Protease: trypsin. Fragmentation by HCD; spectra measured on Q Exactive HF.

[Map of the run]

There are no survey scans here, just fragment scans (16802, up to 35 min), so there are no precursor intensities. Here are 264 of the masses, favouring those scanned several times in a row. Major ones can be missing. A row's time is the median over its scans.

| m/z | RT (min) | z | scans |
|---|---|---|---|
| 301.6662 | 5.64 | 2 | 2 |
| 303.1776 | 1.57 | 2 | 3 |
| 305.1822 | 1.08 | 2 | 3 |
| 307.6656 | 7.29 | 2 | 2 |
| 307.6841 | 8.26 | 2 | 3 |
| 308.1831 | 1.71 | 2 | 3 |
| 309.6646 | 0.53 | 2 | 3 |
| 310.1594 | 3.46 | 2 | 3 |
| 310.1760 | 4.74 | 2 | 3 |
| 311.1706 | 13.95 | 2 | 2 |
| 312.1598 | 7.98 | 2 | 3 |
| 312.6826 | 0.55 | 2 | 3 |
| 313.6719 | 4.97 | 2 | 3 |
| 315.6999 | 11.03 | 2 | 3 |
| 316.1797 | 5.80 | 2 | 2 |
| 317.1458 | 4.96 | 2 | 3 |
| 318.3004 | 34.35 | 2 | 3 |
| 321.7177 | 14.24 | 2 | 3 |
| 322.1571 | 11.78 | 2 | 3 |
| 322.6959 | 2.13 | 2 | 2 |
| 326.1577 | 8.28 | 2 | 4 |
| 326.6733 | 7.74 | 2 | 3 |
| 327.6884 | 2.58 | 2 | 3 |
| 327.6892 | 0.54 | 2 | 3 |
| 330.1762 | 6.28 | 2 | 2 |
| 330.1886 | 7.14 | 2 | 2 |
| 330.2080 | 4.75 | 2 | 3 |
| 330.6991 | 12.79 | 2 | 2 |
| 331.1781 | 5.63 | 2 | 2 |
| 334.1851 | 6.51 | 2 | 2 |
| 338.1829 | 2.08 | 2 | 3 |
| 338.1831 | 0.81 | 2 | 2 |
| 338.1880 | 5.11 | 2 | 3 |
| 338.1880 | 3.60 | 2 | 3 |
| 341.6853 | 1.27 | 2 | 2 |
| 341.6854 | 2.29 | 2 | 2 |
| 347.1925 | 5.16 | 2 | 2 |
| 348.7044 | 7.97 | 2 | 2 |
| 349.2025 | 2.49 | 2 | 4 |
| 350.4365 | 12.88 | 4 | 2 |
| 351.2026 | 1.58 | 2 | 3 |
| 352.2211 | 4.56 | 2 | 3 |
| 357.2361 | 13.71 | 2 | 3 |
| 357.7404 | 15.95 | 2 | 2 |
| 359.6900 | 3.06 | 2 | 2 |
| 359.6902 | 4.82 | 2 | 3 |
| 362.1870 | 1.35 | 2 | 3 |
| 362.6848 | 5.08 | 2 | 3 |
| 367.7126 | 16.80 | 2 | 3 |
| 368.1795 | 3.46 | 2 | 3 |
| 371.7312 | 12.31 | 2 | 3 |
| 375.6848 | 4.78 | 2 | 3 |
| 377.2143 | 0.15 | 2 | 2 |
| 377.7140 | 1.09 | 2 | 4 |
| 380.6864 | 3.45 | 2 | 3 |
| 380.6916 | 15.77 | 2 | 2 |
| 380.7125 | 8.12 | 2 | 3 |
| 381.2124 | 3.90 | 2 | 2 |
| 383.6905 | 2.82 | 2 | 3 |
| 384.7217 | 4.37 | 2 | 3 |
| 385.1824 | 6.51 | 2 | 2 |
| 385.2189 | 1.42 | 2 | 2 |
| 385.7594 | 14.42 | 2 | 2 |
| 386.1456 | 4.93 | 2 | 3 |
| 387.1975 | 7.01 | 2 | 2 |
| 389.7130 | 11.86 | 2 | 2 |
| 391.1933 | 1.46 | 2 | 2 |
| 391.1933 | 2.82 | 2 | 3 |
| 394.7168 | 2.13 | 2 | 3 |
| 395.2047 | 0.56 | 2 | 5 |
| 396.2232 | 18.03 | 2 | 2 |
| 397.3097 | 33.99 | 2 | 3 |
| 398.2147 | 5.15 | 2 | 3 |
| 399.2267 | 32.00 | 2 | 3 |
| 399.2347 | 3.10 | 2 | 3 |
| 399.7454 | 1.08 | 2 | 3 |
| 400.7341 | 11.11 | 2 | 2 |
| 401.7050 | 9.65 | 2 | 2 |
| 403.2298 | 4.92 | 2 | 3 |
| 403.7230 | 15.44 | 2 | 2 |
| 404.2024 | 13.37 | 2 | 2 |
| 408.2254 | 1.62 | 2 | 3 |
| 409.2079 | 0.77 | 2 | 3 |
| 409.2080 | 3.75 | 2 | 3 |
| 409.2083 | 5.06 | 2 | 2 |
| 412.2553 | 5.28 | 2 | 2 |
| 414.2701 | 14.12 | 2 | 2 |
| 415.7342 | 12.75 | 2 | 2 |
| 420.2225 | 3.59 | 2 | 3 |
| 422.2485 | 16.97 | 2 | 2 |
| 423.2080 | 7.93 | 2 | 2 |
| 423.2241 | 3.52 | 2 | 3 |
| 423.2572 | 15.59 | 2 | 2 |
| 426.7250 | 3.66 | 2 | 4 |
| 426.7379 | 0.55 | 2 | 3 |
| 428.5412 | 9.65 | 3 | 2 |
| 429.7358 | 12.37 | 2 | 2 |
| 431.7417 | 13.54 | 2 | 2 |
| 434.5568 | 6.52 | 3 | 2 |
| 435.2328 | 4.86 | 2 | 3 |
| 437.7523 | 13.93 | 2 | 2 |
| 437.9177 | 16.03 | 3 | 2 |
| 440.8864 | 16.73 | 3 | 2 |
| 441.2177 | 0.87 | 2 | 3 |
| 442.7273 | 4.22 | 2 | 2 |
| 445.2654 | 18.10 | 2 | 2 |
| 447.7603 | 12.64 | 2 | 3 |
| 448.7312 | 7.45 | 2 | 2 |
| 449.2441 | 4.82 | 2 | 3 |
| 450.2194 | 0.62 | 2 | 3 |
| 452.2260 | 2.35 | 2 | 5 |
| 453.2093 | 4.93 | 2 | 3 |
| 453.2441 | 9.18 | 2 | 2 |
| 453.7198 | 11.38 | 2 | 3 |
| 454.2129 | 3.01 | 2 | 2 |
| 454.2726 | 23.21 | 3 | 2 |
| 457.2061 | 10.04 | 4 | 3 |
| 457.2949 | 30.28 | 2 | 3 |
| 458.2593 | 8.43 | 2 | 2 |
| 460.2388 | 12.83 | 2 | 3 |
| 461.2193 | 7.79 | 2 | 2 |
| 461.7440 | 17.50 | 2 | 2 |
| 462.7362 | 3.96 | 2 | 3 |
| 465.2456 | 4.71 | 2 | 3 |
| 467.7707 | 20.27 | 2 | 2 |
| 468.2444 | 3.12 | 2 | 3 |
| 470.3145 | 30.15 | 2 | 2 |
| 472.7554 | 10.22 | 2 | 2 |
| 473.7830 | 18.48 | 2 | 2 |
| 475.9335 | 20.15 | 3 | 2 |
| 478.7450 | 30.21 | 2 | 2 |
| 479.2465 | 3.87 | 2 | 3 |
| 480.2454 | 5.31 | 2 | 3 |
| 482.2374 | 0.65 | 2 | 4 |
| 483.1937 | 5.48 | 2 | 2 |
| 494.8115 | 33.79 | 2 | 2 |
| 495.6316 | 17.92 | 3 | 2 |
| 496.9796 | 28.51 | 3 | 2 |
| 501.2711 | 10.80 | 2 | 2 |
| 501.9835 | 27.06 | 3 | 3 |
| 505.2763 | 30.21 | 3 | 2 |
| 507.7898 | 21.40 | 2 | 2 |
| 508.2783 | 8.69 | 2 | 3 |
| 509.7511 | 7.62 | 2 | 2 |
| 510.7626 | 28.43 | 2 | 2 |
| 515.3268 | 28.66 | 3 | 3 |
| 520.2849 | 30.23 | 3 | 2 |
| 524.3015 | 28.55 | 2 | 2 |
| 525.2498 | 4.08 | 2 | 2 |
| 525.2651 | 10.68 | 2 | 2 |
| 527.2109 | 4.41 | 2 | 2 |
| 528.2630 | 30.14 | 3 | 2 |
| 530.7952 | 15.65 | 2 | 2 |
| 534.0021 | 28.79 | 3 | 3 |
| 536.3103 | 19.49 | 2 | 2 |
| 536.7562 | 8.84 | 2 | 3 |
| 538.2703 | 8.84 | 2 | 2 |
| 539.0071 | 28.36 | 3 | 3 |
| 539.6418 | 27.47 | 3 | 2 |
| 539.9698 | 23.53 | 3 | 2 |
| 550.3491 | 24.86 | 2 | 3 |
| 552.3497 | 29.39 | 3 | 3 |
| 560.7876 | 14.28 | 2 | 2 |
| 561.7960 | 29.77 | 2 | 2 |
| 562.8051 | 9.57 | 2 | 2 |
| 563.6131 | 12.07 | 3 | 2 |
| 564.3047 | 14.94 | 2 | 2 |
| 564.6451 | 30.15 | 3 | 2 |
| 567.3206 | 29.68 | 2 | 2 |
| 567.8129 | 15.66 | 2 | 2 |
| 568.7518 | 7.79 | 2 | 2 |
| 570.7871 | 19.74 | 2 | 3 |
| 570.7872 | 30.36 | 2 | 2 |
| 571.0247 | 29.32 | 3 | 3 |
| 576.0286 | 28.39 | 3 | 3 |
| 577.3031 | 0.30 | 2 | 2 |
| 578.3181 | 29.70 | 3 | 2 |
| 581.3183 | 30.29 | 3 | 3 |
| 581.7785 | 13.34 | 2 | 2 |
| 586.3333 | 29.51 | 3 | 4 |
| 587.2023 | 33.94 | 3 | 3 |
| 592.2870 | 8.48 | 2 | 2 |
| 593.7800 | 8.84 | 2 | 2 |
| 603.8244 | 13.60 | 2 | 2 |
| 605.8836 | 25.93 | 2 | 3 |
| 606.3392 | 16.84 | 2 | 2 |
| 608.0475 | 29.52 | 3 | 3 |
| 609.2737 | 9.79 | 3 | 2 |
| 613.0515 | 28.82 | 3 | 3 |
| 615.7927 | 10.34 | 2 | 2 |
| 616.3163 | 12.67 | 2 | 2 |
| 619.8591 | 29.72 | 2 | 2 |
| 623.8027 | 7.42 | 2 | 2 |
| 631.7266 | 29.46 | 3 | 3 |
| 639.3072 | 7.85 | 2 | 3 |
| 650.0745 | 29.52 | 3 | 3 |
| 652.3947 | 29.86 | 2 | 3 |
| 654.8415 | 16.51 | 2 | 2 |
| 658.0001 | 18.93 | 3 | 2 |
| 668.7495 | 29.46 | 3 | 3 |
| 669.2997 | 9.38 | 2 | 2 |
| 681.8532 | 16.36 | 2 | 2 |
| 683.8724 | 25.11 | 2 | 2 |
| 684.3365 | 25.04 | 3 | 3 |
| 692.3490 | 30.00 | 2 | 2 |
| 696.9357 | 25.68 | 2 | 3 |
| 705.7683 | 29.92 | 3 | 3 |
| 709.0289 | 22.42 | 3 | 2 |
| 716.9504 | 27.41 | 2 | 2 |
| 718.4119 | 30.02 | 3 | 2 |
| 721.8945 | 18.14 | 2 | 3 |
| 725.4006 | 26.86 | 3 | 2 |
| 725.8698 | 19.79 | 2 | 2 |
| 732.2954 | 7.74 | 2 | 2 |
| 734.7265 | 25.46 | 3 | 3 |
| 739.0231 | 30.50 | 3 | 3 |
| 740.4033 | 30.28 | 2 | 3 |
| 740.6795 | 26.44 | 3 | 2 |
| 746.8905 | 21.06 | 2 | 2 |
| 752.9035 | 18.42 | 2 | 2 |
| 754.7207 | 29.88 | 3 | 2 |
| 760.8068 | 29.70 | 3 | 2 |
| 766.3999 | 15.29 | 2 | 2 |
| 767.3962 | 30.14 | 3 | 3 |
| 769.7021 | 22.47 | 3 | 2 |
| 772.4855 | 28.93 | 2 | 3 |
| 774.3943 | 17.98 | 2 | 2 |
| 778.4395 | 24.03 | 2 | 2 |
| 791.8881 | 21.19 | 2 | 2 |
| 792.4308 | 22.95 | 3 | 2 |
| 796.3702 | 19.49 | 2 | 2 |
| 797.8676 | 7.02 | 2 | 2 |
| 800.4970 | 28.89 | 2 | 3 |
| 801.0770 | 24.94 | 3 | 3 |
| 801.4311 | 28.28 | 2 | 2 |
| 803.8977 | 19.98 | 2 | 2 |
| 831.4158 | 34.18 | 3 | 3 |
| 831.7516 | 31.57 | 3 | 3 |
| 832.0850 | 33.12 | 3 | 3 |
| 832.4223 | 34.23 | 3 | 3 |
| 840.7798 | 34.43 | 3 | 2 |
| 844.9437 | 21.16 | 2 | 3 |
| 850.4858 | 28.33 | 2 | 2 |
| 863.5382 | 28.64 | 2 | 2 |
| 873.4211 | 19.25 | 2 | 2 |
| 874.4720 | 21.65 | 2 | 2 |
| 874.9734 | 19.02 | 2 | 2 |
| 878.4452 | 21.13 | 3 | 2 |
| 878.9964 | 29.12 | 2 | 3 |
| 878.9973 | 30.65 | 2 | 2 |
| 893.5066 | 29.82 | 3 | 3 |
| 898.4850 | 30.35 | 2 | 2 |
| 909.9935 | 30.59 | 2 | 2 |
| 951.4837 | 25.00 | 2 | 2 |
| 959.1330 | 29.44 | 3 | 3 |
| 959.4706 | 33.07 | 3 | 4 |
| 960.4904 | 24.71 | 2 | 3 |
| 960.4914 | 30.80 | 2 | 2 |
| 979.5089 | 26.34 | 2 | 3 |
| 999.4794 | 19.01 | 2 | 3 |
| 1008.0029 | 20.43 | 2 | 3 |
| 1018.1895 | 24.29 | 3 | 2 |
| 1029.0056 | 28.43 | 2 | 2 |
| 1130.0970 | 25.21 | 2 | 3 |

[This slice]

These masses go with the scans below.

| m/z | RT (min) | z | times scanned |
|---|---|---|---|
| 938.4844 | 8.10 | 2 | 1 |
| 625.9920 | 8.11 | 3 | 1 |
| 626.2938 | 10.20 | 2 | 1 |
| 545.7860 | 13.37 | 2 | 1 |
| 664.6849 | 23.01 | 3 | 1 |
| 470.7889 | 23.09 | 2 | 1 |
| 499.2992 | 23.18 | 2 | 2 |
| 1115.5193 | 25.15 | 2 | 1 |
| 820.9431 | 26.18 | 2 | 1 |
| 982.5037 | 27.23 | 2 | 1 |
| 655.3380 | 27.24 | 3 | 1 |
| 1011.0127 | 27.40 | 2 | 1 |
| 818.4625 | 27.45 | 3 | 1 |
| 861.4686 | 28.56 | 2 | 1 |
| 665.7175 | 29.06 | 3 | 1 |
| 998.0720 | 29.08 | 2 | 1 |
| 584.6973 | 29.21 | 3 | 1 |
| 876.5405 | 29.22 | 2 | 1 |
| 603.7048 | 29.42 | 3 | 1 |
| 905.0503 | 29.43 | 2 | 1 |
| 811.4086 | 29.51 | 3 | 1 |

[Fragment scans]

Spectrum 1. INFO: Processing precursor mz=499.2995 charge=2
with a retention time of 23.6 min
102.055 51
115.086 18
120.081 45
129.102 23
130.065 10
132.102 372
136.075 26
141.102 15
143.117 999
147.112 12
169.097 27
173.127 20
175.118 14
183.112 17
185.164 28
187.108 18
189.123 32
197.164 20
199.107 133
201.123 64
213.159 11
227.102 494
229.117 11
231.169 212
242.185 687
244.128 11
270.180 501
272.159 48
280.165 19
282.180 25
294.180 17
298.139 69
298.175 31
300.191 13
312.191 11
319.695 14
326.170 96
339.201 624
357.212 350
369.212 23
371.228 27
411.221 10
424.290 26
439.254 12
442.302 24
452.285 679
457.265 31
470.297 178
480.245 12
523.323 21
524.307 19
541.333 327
Explained peaks:
E immonium 102.055
y1 132.102
internal-AP-CO 141.102
a1 143.117
internal-AP 169.097
internal-SL-CO 173.127
internal-SL-H2O 183.112
internal-VS 187.108
internal-PE-CO 199.107
internal-SL 201.123
y2-H2O 213.159
internal-PE 227.102
internal-EV 229.117
y2 231.169
a2 242.185
b2 270.180
internal-SLA 272.159
internal-LAP 282.180
internal-APE 298.139
internal-VSL 300.191
internal-PEV 326.170
b3-H2O 339.201
b3 357.212
internal-SLAP 369.212
internal-VSLA 371.228
internal-LAPE 411.221
y4-H2O 439.254
a4 442.302
b4-H2O 452.285
y4 457.265
b4 470.297
b5-H2O 523.323
b5 541.333
Top candidate: [Carbamidomethyl]-IVSLAPEVL, leaning

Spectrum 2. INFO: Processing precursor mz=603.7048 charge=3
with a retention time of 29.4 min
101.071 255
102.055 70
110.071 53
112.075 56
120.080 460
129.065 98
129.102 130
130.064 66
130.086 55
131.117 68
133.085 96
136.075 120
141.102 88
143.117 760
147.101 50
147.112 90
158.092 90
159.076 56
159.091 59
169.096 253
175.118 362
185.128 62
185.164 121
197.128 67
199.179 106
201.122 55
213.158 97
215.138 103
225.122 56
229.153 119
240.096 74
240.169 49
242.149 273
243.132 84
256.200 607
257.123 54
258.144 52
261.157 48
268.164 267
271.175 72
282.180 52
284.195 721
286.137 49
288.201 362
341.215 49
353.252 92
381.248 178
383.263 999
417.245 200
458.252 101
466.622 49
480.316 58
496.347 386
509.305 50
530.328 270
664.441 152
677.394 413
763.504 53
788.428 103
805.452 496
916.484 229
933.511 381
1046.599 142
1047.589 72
Explained peaks:
Q immonium 101.071
E immonium 102.055
F immonium 120.080
internal-PA-CO 141.102
a1 143.117
y1-NH3 158.092
internal-PA 169.096
y1 175.118
internal-LV-CO 185.164
internal-LV 213.158
internal-IE-CO 215.138
internal-IE-H2O 225.122
internal-LQ 242.149
internal-IE 243.132
a2 256.200
internal-QQ 257.123
internal-FI 261.157
internal-PAV 268.164
y2-NH3 271.175
internal-LPA 282.180
b2 284.195
y2 288.201
internal-VLQ 341.215
internal-VLPA 381.248
b3 383.263
y3 417.245
y7-H2O 2+ 458.252
b4 496.347
y13 3+ 509.305
y4 530.328
b6 664.441
y5 677.394
b7 763.504
y6-NH3 788.428
y6 805.452
y7-NH3 916.484
y7 933.511
y8 1046.599
Top candidate: [Carbamidomethyl]-LLVLPAVLQQFIELR, leaning

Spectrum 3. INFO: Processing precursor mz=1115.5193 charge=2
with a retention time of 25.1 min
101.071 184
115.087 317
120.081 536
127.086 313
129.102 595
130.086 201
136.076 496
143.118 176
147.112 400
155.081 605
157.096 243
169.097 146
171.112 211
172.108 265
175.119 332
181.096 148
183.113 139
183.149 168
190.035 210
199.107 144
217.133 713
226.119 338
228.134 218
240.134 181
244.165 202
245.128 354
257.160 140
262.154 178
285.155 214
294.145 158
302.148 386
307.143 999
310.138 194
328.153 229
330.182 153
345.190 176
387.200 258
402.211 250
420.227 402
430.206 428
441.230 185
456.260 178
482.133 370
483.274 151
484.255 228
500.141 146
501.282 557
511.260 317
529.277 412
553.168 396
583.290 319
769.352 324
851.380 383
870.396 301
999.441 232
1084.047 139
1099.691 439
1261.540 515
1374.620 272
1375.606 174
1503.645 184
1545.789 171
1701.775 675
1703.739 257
Explained peaks:
F immonium 120.081
internal-GP-CO 127.086
a2 129.102
y1-NH3 130.086
Y immonium 136.076
y1 147.112
internal-GP 155.081
b2 157.096
internal-PT-CO 171.112
internal-PT-H2O 181.096
internal-PT 199.107
internal-PF-CO 217.133
internal-AGP 226.119
b3 228.134
internal-PF 245.128
a4 257.160
b4 285.155
internal-GPF 302.148
y2 307.143
y3 420.227
internal-PTEL 441.230
a6 501.282
b6-H2O 511.260
b6 529.277
y4 583.290
y6 769.352
y14 2+ 851.380
y7 870.396
y8 999.441
y10 1261.540
y11 1374.620
y14 1701.775
Top candidate: VGAGPFPTELFDETGEYLC[Carbamidomethyl]K, confident

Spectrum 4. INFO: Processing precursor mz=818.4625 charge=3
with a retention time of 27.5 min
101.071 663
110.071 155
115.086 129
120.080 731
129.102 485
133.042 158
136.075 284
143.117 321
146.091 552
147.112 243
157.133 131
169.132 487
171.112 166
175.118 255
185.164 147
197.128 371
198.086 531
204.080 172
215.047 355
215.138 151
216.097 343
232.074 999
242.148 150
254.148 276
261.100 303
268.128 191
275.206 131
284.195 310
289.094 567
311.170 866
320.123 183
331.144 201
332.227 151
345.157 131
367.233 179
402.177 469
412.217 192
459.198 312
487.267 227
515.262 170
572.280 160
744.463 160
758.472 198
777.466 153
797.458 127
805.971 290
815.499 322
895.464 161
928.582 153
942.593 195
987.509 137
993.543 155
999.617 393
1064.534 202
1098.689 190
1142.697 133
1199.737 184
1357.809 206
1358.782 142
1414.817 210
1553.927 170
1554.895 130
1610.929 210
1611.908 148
Explained peaks:
y1-H2O 129.102
C(cam) immonium 133.042
y1 147.112
a2 204.080
b2 232.074
y2 275.206
internal-IGI 284.195
internal-NPV 311.170
internal-C[Carbamidomethyl]IG 331.144
b3 345.157
b4 402.177
internal-TNPV 412.217
a5 487.267
b5 515.262
y6 744.463
y15-NH3 2+ 797.458
y15 2+ 805.971
y7 815.499
y8 928.582
y9 999.617
y10 1098.689
y11 1199.737
y13 1414.817
y15 1610.929
Top candidate: AC[Carbamidomethyl]IGIITNPVNTTVAIAAE[Carbamidomethyl]VLKK, tentative; or AC[Carbamidomethyl]IGIITNPVNTTVAIAAEVLK[Carbamidomethyl]K, doubtful

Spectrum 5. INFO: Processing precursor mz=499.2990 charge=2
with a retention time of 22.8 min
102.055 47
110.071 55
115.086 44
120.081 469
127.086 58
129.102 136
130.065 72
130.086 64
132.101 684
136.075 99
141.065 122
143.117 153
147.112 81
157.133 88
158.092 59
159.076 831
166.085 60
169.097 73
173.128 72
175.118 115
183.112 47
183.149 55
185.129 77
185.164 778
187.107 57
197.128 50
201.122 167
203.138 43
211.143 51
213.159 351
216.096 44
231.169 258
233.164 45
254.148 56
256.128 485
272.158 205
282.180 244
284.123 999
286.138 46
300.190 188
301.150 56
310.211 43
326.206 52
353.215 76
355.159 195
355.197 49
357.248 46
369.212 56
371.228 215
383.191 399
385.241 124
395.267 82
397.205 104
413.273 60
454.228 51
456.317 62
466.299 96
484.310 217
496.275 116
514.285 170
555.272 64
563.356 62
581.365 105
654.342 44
Explained peaks:
y1 132.101
a2 185.164
b2 213.159
y2 231.169
internal-SLA-H2O 254.148
internal-SLA 272.158
b3-H2O 282.180
b3 300.190
internal-APE[Carbamidomethyl] 355.159
internal-SLAP 369.212
internal-VSLA 371.228
internal-PE[Carbamidomethyl]V 383.191
b4-H2O 395.267
b4 413.273
internal-APE[Carbamidomethyl]V 454.228
a5 456.317
b5-H2O 466.299
b5 484.310
y4-H2O 496.275
y4 514.285
b6-H2O 563.356
b6 581.365
Top candidate: IVSLAPE[Carbamidomethyl]VL, fairly confident

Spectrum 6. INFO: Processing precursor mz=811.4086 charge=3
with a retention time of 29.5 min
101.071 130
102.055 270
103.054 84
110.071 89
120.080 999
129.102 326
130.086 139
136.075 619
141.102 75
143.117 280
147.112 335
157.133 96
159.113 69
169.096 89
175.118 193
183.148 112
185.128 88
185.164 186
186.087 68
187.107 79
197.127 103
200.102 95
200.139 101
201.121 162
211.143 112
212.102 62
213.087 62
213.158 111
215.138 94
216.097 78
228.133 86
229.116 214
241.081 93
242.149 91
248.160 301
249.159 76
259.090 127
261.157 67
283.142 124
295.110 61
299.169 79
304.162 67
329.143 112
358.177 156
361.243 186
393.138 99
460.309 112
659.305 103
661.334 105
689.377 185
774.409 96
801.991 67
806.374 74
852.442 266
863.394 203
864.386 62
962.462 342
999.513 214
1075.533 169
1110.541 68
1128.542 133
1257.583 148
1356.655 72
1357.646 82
Explained peaks:
E immonium 102.055
F immonium 120.080
y1-H2O 129.102
y1-NH3 130.086
Y immonium 136.075
y1 147.112
a2 159.113
b2-H2O 169.096
internal-PI-CO 183.148
internal-VI-CO 185.164
b2 187.107
internal-LT-H2O 197.127
internal-VE-CO 201.121
internal-PI 211.143
internal-DP 213.087
internal-VI 213.158
internal-LT 215.138
internal-VE 229.116
internal-EE-H2O 241.081
y2 248.160
internal-EE 259.090
internal-M[Oxidation]F 295.110
internal-FGV 304.162
internal-NDV 329.143
internal-PIM[Oxidation] 358.177
y3 361.243
internal-YND 393.138
y4 460.309
b6 659.305
internal-PIM[Oxidation]FGV 661.334
y6 689.377
b7 806.374
y7 852.442
b8 863.394
b9 962.462
y8 999.513
b10 1075.533
y9-H2O 1110.541
y9 1128.542
y10 1257.583
y11 1356.655
Top candidate: VSDPIM[Oxidation]FGVIVEEFYNDVLTK selected as M+1, confident

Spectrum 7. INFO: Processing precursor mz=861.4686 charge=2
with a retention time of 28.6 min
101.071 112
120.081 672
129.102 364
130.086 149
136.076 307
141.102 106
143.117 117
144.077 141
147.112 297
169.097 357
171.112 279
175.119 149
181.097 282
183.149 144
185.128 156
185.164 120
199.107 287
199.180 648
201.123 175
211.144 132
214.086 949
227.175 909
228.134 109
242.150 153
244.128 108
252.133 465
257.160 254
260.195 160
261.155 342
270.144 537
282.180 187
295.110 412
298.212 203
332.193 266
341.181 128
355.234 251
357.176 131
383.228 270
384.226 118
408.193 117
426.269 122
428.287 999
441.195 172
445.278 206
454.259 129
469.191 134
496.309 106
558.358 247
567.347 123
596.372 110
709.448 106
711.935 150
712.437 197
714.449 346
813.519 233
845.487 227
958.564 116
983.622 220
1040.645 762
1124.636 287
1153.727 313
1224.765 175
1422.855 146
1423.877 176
Explained peaks: no ion series assigned
Top candidate: no confident match
Several fragments fit a peptide of similar m/z: LLAPTALGGLVGVLLANK [z=2] - y1 147.112, b2 227.175, y2 261.155, b3 298.212, y3 332.193, y4 445.278, y5 558.358, b6 567.347, y7 714.449, y8 813.519, y10 983.622, y11 1040.645, y12 1153.727, y13 1224.765

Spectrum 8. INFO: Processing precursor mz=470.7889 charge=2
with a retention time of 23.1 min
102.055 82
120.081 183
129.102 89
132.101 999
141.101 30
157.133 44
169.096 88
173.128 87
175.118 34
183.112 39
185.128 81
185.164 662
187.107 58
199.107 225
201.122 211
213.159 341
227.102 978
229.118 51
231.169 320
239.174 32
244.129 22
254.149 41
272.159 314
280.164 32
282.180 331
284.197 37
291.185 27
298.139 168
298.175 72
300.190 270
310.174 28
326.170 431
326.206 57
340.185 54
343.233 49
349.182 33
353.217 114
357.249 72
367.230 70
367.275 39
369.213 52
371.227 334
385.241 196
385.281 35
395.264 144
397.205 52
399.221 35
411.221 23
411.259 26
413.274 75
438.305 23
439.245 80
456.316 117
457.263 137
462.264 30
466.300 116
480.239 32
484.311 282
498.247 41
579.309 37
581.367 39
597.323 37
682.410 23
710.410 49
Compared with scan 5, the neutral mass is about 57.02 Da lighter. Shared peaks include that scan's b2, b3, b4, b5, b6, y1 and y2. Moved by the same mass: that scan's y4 to 457.263.
Explained peaks:
E immonium 102.055
y1 132.101
internal-AP-CO 141.101
internal-LA-CO 157.133
internal-AP 169.096
internal-SL-CO 173.128
internal-SL-H2O 183.112
internal-LA 185.128
a2 185.164
internal-VS 187.107
internal-PE-CO 199.107
internal-SL 201.122
b2 213.159
internal-PE 227.102
internal-EV 229.118
y2 231.169
internal-SLA-H2O 254.149
internal-SLA 272.159
b3-H2O 282.180
internal-APE 298.139
b3 300.190
internal-PEV 326.170
internal-SLAP 369.213
internal-VSLA 371.227
a4 385.281
b4-H2O 395.264
internal-APEV 397.205
internal-LAPE 411.221
b4 413.274
a5 456.316
y4 457.263
b5-H2O 466.300
b5 484.311
b6 581.367
a7 682.410
b7 710.410
Top candidate: IVSLAPEVL, confident

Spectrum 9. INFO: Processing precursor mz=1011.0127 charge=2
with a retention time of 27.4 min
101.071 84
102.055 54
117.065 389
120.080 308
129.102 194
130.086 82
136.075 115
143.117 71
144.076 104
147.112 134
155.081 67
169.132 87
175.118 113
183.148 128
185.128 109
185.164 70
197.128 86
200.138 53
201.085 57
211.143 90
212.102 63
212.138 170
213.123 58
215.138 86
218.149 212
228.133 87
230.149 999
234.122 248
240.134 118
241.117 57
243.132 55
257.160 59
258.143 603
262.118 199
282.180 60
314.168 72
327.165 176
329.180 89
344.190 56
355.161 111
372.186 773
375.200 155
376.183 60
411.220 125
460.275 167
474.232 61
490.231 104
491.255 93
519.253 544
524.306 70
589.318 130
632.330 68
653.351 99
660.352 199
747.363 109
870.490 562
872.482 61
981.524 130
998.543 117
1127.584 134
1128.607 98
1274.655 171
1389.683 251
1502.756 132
Explained peaks:
Q immonium 101.071
E immonium 102.055
a1 117.065
F immonium 120.080
y1-H2O 129.102
y1-NH3 130.086
y1 147.112
internal-PI-CO 183.148
internal-IA 185.128
y2-H2O 200.138
internal-AE 201.085
internal-PI 211.143
internal-EL-CO 215.138
y2 218.149
internal-LN 228.133
a2 230.149
internal-NF-CO 234.122
b2-H2O 240.134
internal-EL 243.132
b2 258.143
internal-NF 262.118
internal-PIA 282.180
internal-IAE 314.168
y3-H2O 329.180
a3 344.190
b3-NH3 355.161
b3 372.186
internal-LNF 375.200
internal-FLD 376.183
internal-PIAE 411.220
y4 460.275
b4 519.253
internal-PIAEL 524.306
y5 589.318
internal-PIAELE 653.351
y6 660.352
b6 747.363
y8 870.490
y9-NH3 981.524
y9 998.543
y10 1127.584
y11 1274.655
y12 1389.683
y13 1502.756
Top candidate: [Carbamidomethyl]-SLNFLDFEQPIAELEAK, leaning

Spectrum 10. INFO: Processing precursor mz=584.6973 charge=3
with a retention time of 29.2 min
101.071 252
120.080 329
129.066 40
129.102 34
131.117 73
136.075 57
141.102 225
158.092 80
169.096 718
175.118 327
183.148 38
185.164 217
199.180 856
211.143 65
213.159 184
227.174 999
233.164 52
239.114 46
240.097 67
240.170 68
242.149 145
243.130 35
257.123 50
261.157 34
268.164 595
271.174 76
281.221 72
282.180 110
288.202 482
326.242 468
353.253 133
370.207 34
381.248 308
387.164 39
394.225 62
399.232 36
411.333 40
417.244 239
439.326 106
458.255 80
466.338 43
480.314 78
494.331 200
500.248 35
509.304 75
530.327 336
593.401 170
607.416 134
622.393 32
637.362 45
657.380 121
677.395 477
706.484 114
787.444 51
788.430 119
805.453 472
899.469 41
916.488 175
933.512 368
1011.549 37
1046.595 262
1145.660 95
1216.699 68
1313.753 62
Explained peaks:
Q immonium 101.071
F immonium 120.080
internal-PA-CO 141.102
y1-NH3 158.092
internal-PA 169.096
y1 175.118
internal-LP-CO 183.148
internal-LV-CO 185.164
a2 199.180
internal-LP 211.143
internal-LV 213.159
b2 227.174
internal-FI-CO 233.164
internal-LQ 242.149
internal-QQ 257.123
internal-FI 261.157
internal-PAV 268.164
y2-NH3 271.174
internal-LPA 282.180
y2 288.202
b3 326.242
internal-LQQ 370.207
internal-VLPA 381.248
y6-H2O 2+ 394.225
y3-H2O 399.232
a4 411.333
y3 417.244
b4 439.326
y7-H2O 2+ 458.255
y13 3+ 509.304
y4 530.327
b6 607.416
internal-PAVLQQ 637.362
y11 2+ 657.380
y5 677.395
b7 706.484
y6-H2O 787.444
y6-NH3 788.430
y6 805.453
y7-NH3 916.488
y7 933.512
y8 1046.595
y9 1145.660
y10 1216.699
y11 1313.753
Top candidate: LLVLPAVLQQFIELR, confident

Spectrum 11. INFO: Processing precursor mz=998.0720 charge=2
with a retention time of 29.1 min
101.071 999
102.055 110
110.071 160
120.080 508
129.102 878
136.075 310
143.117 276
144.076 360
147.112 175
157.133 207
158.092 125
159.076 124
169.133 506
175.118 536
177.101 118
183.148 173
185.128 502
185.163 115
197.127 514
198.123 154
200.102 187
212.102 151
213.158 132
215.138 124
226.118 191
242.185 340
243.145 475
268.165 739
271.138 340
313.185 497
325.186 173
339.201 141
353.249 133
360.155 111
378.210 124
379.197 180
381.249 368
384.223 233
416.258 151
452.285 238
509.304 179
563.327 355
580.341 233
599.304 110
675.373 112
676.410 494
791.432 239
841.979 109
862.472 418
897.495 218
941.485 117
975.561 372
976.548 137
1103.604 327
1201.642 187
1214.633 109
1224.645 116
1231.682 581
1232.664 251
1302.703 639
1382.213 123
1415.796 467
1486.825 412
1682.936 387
Explained peaks:
Q immonium 101.071
F immonium 120.080
a2 157.133
y1-NH3 158.092
internal-PV-CO 169.133
y1 175.118
b2 185.128
internal-PV 197.127
internal-QP-CO 198.123
internal-AQ 200.102
internal-QP 226.118
internal-PVA 268.165
b3 313.185
internal-QPV 325.186
internal-PVAL 381.249
internal-ALAQ 384.223
y3 416.258
internal-PVALA 452.285
b5 509.304
y4 563.327
b6 580.341
y5 676.410
y6 791.432
y15 2+ 841.979
y7 862.472
y16-NH3 2+ 897.495
y8 975.561
y9 1103.604
y10-NH3 1214.633
y10 1231.682
y11 1302.703
y12 1415.796
y13 1486.825
y15 1682.936
Top candidate: IAQPVALAQQIADLFQLR, confident

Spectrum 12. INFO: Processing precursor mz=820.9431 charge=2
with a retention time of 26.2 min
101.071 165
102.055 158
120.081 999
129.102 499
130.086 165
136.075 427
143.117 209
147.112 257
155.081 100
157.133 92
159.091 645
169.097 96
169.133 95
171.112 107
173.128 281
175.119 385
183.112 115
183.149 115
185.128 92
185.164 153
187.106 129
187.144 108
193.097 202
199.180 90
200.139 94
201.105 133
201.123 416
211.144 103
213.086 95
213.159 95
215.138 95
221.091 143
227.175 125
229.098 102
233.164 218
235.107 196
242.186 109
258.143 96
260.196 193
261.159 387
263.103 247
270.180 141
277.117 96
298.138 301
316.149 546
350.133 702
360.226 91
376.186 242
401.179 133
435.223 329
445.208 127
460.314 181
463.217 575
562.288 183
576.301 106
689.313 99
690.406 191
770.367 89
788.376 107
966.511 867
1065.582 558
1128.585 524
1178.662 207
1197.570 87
Explained peaks:
E immonium 102.055
F immonium 120.081
y1-H2O 129.102
y1-NH3 130.086
y1 147.112
a2 173.128
b2-H2O 183.112
internal-LV-CO 185.164
internal-II-CO 199.180
b2 201.123
internal-LV 213.159
internal-II 227.175
internal-FL-CO 233.164
internal-DF-CO 235.107
y2-H2O 242.186
y2 260.196
internal-FL 261.159
internal-DF 263.103
internal-FE 277.117
b3-H2O 298.138
b3 316.149
internal-SDF 350.133
internal-FLV 360.226
internal-DFL 376.186
a4 435.223
b4-H2O 445.208
y4 460.314
b4 463.217
b5 576.301
y6 690.406
y8 966.511
y9 1065.582
y10 1178.662
Top candidate: ISDFLVFETESIIK, confident

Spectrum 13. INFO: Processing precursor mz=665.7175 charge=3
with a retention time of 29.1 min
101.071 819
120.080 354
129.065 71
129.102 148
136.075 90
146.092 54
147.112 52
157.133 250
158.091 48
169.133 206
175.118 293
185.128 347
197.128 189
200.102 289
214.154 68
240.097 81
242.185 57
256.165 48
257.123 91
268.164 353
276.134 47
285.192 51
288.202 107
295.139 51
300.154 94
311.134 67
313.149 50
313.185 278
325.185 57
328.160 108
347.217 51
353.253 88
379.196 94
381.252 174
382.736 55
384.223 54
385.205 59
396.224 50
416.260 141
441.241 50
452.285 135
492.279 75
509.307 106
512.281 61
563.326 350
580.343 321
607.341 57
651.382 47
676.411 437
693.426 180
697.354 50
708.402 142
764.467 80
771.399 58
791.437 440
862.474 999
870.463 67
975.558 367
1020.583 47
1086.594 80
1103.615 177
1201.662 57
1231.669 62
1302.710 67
The same neutral mass as scan 11, in a different charge state and at about the same time. Recurring here: scan 11's y4, y5, y6, y7, y8, y9, y10 and y11.
Explained peaks:
Q immonium 101.071
F immonium 120.080
a2 157.133
y1-NH3 158.091
internal-PV-CO 169.133
y1 175.118
b2 185.128
internal-PV 197.128
internal-AQ 200.102
internal-ALA 256.165
internal-QQ 257.123
internal-PVA 268.164
internal-FQ 276.134
a3 285.192
y2 288.202
internal-IAD 300.154
b3 313.185
internal-QPV 325.185
internal-AQQ 328.160
internal-ALAQ 384.223
y6 2+ 396.224
y3 416.260
internal-LAQQ 441.241
internal-PVALA 452.285
b5-NH3 492.279
b5 509.307
y4 563.326
b6 580.343
y10-H2O 2+ 607.341
y5 676.411
b7 693.426
y12 2+ 708.402
b8 764.467
y6 791.437
y7 862.474
y8 975.558
b10 1020.583
y9-NH3 1086.594
y9 1103.615
y10 1231.669
y11 1302.710
Top candidate: IAQPVALAQQIADLFQLR, confident

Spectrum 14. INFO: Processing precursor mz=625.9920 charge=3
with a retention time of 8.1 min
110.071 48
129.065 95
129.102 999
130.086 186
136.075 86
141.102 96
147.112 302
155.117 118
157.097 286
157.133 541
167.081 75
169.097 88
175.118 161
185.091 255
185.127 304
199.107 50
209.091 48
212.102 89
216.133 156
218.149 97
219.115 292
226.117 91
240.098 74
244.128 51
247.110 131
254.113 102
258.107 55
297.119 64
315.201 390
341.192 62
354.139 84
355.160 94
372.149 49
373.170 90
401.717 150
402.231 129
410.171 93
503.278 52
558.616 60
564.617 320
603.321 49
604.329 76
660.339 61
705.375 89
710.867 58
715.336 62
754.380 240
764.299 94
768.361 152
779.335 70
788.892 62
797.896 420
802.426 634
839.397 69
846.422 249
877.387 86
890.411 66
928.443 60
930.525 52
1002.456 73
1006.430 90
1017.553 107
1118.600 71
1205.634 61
Explained peaks:
y1-H2O 129.102
y1-NH3 130.086
internal-AP-CO 141.102
y1 147.112
internal-PS-CO 157.097
a2 157.133
internal-PS-H2O 167.081
internal-AP 169.097
internal-PS 185.091
b2 185.127
internal-PT 199.107
internal-SK 216.133
y2 218.149
y3 315.201
internal-PSST 373.170
y8 2+ 401.717
y4 402.231
y5 503.278
y17 3+ 564.617
y12 2+ 603.321
y6 604.329
y13 2+ 660.339
y7 705.375
y14 2+ 710.867
y15 2+ 754.380
y16-H2O 2+ 788.892
y16 2+ 797.896
y8 802.426
y17 2+ 846.422
y9 930.525
y10 1017.553
y11 1118.600
y12 1205.634
Top candidate: IAPSSTNSTSKPTTTSPAK, confident

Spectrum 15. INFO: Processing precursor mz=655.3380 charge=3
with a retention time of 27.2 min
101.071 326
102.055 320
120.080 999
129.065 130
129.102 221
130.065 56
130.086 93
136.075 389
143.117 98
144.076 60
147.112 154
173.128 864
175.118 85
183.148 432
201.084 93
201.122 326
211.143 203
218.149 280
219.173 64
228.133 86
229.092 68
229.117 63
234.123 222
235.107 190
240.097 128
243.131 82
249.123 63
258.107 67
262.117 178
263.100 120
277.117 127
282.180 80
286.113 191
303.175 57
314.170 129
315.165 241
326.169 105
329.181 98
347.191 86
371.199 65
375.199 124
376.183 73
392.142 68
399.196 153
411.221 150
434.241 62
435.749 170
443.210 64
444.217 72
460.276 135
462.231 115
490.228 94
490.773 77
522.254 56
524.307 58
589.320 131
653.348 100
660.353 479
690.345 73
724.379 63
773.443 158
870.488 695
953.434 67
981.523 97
Explained peaks:
Q immonium 101.071
E immonium 102.055
F immonium 120.080
y1-H2O 129.102
y1-NH3 130.086
y1 147.112
a2 173.128
internal-PI-CO 183.148
internal-AE 201.084
b2 201.122
internal-PI 211.143
y2 218.149
internal-LN 228.133
internal-LD 229.117
internal-NF-CO 234.123
internal-DF-CO 235.107
internal-EQ-H2O 240.097
internal-EL 243.131
internal-FE-CO 249.123
internal-EQ 258.107
internal-NF 262.117
internal-DF 263.100
internal-FE 277.117
internal-PIA 282.180
internal-IAE 314.170
b3 315.165
y3-H2O 329.181
y3 347.191
internal-LNF 375.199
internal-FLD 376.183
internal-DFE 392.142
internal-PIAE 411.221
a4 434.241
y8 2+ 435.749
internal-AELE 443.210
y4 460.276
b4 462.231
internal-NFLD 490.228
y9-H2O 2+ 490.773
internal-PIAEL 524.307
y5 589.320
internal-PIAELE 653.348
y6 660.353
b6 690.345
y7 773.443
y8 870.488
y9-NH3 981.523
Top candidate: SLNFLDFEQPIAELEAK, confident

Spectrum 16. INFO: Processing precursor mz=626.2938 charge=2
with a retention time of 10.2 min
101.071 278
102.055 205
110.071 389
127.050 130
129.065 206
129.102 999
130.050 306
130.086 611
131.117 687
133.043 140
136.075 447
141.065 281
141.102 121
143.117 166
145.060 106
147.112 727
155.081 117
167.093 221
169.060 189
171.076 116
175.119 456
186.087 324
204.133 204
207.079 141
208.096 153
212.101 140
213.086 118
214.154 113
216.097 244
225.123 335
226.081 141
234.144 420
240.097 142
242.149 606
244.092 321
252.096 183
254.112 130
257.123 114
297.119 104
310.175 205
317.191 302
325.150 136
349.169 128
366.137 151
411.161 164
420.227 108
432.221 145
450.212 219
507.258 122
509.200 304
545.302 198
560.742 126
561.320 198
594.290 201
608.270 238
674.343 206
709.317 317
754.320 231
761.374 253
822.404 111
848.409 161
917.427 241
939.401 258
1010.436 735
Explained peaks:
Q immonium 101.071
y1-H2O 129.102
y1-NH3 130.086
C(cam) immonium 133.043
y1 147.112
a2 214.154
b2-NH3 225.123
b2 242.149
internal-QAG 257.123
y3 420.227
y4 507.258
y10-H2O 2+ 560.742
y5 594.290
y6 754.320
y8 939.401
y9 1010.436
Top candidate: IQAGQC[Carbamidomethyl]SSC[Carbamidomethyl]LK, confident

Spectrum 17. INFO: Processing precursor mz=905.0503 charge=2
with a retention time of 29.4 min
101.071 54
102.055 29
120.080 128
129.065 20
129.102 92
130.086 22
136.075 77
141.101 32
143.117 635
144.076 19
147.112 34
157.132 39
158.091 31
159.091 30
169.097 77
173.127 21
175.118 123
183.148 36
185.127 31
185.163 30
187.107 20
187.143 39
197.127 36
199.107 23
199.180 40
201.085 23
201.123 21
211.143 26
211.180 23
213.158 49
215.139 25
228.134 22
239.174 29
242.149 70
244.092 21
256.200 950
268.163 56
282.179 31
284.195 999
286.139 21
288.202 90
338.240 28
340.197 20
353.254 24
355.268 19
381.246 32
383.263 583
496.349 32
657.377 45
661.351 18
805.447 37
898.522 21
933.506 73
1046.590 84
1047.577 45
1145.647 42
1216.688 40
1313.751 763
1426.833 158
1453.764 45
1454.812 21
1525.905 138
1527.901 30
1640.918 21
Compared with scan 10, the neutral mass is about 57.02 Da heavier. Recurring here: scan 10's y2, y6, y7, y8, y9, y10, y11 and y11 2+. Shifted by that mass: that scan's b2 to 284.195, b3 to 383.263, b4 to 496.349.
Explained peaks:
Q immonium 101.071
E immonium 102.055
F immonium 120.080
internal-PA-CO 141.101
a1 143.117
y1-NH3 158.091
internal-PA 169.097
y1 175.118
internal-LP-CO 183.148
internal-LV-CO 185.163
internal-LP 211.143
internal-LV 213.158
internal-LQ 242.149
a2 256.200
internal-PAV 268.163
internal-LPA 282.179
b2 284.195
y2 288.202
a3 355.268
internal-VLPA 381.246
b3 383.263
b4 496.349
y11 2+ 657.377
y6 805.447
y7 933.506
y8 1046.590
y9 1145.647
y10 1216.688
y11 1313.751
y12 1426.833
y13 1525.905
Top candidate: [Carbamidomethyl]-LLVLPAVLQQFIELR, leaning

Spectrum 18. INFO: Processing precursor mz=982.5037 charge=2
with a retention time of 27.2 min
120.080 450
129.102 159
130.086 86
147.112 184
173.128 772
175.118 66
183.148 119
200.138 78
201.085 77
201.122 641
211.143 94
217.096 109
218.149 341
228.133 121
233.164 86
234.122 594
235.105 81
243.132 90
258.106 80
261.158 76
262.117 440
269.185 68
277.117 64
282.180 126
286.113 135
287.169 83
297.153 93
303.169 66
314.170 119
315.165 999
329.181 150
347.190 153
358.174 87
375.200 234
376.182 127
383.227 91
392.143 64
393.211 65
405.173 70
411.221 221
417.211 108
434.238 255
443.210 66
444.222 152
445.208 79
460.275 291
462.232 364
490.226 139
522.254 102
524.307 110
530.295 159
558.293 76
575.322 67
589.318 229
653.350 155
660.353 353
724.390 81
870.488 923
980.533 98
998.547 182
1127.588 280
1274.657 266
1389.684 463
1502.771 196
The same neutral mass as scan 15, at another charge and at about the same time. Recurring here: scan 15's b4, y1, y2, y3, y4, y5, y6 and y8.
Explained peaks:
F immonium 120.080
y1-H2O 129.102
y1-NH3 130.086
y1 147.112
a2 173.128
internal-PI-CO 183.148
y2-H2O 200.138
internal-AE 201.085
b2 201.122
internal-PI 211.143
y2 218.149
internal-LN 228.133
internal-FL-CO 233.164
internal-NF-CO 234.122
internal-EL 243.132
internal-EQ 258.106
internal-FL 261.158
internal-NF 262.117
internal-FE 277.117
internal-PIA 282.180
a3 287.169
b3-H2O 297.153
internal-IAE 314.170
b3 315.165
y3-H2O 329.181
y3 347.190
internal-LNF 375.200
internal-FLD 376.182
internal-DFE 392.143
internal-FEQ 405.173
internal-PIAE 411.221
a4 434.238
internal-AELE 443.210
b4-H2O 444.222
b4-NH3 445.208
y4 460.275
b4 462.232
internal-NFLD 490.226
internal-PIAEL 524.307
b5-NH3 558.293
y5 589.318
internal-PIAELE 653.350
y6 660.353
y8 870.488
y9-H2O 980.533
y9 998.547
y10 1127.588
y11 1274.657
y12 1389.684
y13 1502.771
Top candidate: SLNFLDFEQPIAELEAK, confident

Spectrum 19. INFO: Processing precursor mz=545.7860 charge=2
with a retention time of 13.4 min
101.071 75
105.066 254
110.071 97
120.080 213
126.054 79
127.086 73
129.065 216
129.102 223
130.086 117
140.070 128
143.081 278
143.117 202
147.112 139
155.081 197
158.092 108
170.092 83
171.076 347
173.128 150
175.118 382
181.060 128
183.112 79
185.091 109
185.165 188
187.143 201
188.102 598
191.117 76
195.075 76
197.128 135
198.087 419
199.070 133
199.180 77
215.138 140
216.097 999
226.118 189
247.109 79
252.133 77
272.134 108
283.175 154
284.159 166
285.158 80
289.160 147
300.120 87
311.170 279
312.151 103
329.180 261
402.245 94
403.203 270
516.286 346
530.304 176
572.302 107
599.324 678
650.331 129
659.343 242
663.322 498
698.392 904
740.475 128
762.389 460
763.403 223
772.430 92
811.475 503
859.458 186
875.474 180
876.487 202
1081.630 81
Explained peaks:
y1-NH3 158.092
y1 175.118
a2 188.102
b2-H2O 198.087
b2-NH3 199.070
b2 216.097
y2-NH3 272.134
y2 289.160
b3-H2O 311.170
b3-NH3 312.151
b3 329.180
y3 403.203
y4 516.286
y5-CH4SO 599.324
y5 663.322
y6-CH4SO 698.392
y6 762.389
y7-CH4SO 811.475
y7 875.474
Top candidate: NTLVM[Oxidation]INNR, confident

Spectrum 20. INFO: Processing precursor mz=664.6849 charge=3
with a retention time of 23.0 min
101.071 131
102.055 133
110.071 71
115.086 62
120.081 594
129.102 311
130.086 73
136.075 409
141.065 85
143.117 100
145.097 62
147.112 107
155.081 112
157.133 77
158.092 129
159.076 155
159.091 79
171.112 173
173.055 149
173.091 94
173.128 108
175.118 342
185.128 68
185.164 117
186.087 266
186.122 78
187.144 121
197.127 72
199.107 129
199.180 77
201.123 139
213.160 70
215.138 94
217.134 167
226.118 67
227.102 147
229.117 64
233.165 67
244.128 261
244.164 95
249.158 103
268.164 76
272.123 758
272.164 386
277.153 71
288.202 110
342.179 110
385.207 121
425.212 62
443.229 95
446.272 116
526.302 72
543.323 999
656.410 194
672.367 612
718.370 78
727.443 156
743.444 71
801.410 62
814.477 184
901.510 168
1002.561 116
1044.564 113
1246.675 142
Explained peaks:
F immonium 120.081
Y immonium 136.075
internal-SA-H2O 141.065
internal-GI-CO 143.117
internal-PG 155.081
internal-AL-CO 157.133
y1-NH3 158.092
internal-SA 159.076
internal-GI 171.112
b2 173.055
y1 175.118
internal-AL 185.128
internal-VI-CO 185.164
y3-H2O 2+ 186.122
internal-IT-CO 187.144
internal-IT-H2O 197.127
internal-TP 199.107
internal-VI 213.160
internal-IT 215.138
a3 244.128
internal-IY-CO 249.158
internal-LPG 268.164
b3 272.123
y5 2+ 272.164
internal-IY 277.153
internal-PPF 342.179
b4 385.207
internal-TPPF 443.229
y4 446.272
y5-NH3 526.302
y5 543.323
y6 656.410
y13 2+ 672.367
y7 727.443
y8 814.477
y9 901.510
y10 1002.561
y12 1246.675
Top candidate: DGVIYTPPFTSSALPGITR, confident

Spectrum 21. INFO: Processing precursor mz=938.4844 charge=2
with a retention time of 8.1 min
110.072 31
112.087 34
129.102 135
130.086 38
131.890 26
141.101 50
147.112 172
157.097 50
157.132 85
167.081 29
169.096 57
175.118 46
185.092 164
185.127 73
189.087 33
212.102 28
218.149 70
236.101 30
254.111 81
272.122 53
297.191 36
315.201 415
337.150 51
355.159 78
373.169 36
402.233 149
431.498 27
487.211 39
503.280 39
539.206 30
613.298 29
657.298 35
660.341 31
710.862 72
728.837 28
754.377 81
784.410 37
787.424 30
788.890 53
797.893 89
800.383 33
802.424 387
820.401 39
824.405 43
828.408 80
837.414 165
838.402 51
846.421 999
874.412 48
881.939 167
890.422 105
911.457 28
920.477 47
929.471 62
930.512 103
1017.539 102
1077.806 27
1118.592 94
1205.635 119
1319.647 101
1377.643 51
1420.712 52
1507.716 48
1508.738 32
Same neutral mass as scan 14, at another charge and at about the same time. Shared peaks include that scan's y10, y11, y12, y13 2+, y14 2+, y15 2+, y16 2+ and y17 2+.
Explained peaks:
y1-H2O 129.102
y1-NH3 130.086
internal-AP-CO 141.101
y1 147.112
internal-PS-CO 157.097
a2 157.132
internal-PS-H2O 167.081
internal-AP 169.096
internal-PS 185.092
b2 185.127
internal-ST 189.087
y2 218.149
internal-PSS-H2O 254.111
internal-PSS 272.122
y3-H2O 297.191
y3 315.201
internal-PSST 373.169
y4 402.233
internal-PSSTN 487.211
y5 503.280
y13 2+ 660.341
y14 2+ 710.862
y15 2+ 754.377
y8-H2O 784.410
y16-H2O 2+ 788.890
y16 2+ 797.893
y8 802.424
y17-H2O 2+ 837.414
y17 2+ 846.421
y18 2+ 881.939
p-H2O 2+ 929.471
y9 930.512
y10 1017.539
y11 1118.592
y12 1205.635
y14 1420.712
Top candidate: IAPSSTNSTSKPTTTSPAK, confident

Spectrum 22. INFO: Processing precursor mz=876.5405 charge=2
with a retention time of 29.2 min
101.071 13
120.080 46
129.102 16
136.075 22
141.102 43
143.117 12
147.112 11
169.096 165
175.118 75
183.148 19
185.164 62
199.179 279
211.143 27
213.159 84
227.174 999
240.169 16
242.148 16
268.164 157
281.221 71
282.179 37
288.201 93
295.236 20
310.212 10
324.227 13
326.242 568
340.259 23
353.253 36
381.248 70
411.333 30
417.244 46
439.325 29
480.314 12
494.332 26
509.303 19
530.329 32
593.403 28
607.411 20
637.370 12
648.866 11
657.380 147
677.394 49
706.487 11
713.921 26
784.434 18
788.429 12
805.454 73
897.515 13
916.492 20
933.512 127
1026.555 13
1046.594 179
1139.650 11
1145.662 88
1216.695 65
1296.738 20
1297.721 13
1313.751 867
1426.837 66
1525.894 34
The same neutral mass as scan 10, at another charge and at about the same time. Shared peaks include that scan's y5, y6, y7, y8, y9, y10, y11 and y11 2+.
Explained peaks:
Q immonium 101.071
F immonium 120.080
internal-PA-CO 141.102
internal-PA 169.096
y1 175.118
internal-LP-CO 183.148
internal-LV-CO 185.164
a2 199.179
internal-LP 211.143
internal-LV 213.159
b2 227.174
internal-LQ 242.148
internal-PAV 268.164
internal-LPA 282.179
y2 288.201
internal-VLP 310.212
b3 326.242
internal-VLPA 381.248
a4 411.333
y3 417.244
b4 439.325
internal-PAVLQ 509.303
y4 530.329
b6 607.411
y11-NH3 2+ 648.866
y11 2+ 657.380
y5 677.394
b7 706.487
y12 2+ 713.921
y6-NH3 788.429
y6 805.454
y7-NH3 916.492
y7 933.512
y8 1046.594
y9 1145.662
y10 1216.695
y11 1313.751
y12 1426.837
y13 1525.894
Top candidate: LLVLPAVLQQFIELR, confident

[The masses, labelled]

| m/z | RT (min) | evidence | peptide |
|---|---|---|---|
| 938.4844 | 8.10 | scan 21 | IAPSSTNSTSKPTTTSPAK |
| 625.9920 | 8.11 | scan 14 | IAPSSTNSTSKPTTTSPAK |
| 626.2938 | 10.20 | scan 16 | IQAGQC[Carbamidomethyl]SSC[Carbamidomethyl]LK |
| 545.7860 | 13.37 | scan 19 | NTLVM[Oxidation]INNR |
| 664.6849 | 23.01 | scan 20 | DGVIYTPPFTSSALPGITR |
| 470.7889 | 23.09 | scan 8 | IVSLAPEVL |
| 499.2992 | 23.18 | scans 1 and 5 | IVSLAPE[Carbamidomethyl]VL |
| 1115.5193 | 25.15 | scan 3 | VGAGPFPTELFDETGEYLC[Carbamidomethyl]K |
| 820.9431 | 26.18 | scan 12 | ISDFLVFETESIIK |
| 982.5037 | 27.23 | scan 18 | SLNFLDFEQPIAELEAK |
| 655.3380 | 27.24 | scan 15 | SLNFLDFEQPIAELEAK |
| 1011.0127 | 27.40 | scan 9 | [Carbamidomethyl]-SLNFLDFEQPIAELEAK (uncertain) |
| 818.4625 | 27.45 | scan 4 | AC[Carbamidomethyl]IGIITNPVNTTVAIAAE[Carbamidomethyl]VLKK (only a guess) |
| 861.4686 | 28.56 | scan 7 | no label |
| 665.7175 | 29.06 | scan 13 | IAQPVALAQQIADLFQLR |
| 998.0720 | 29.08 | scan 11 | IAQPVALAQQIADLFQLR |
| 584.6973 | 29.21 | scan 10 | LLVLPAVLQQFIELR |
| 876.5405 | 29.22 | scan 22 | LLVLPAVLQQFIELR |
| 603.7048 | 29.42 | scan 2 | [Carbamidomethyl]-LLVLPAVLQQFIELR (uncertain) |
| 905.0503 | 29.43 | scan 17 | [Carbamidomethyl]-LLVLPAVLQQFIELR (uncertain) |
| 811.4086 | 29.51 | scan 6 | VSDPIM[Oxidation]FGVIVEEFYNDVLTK selected as M+1 |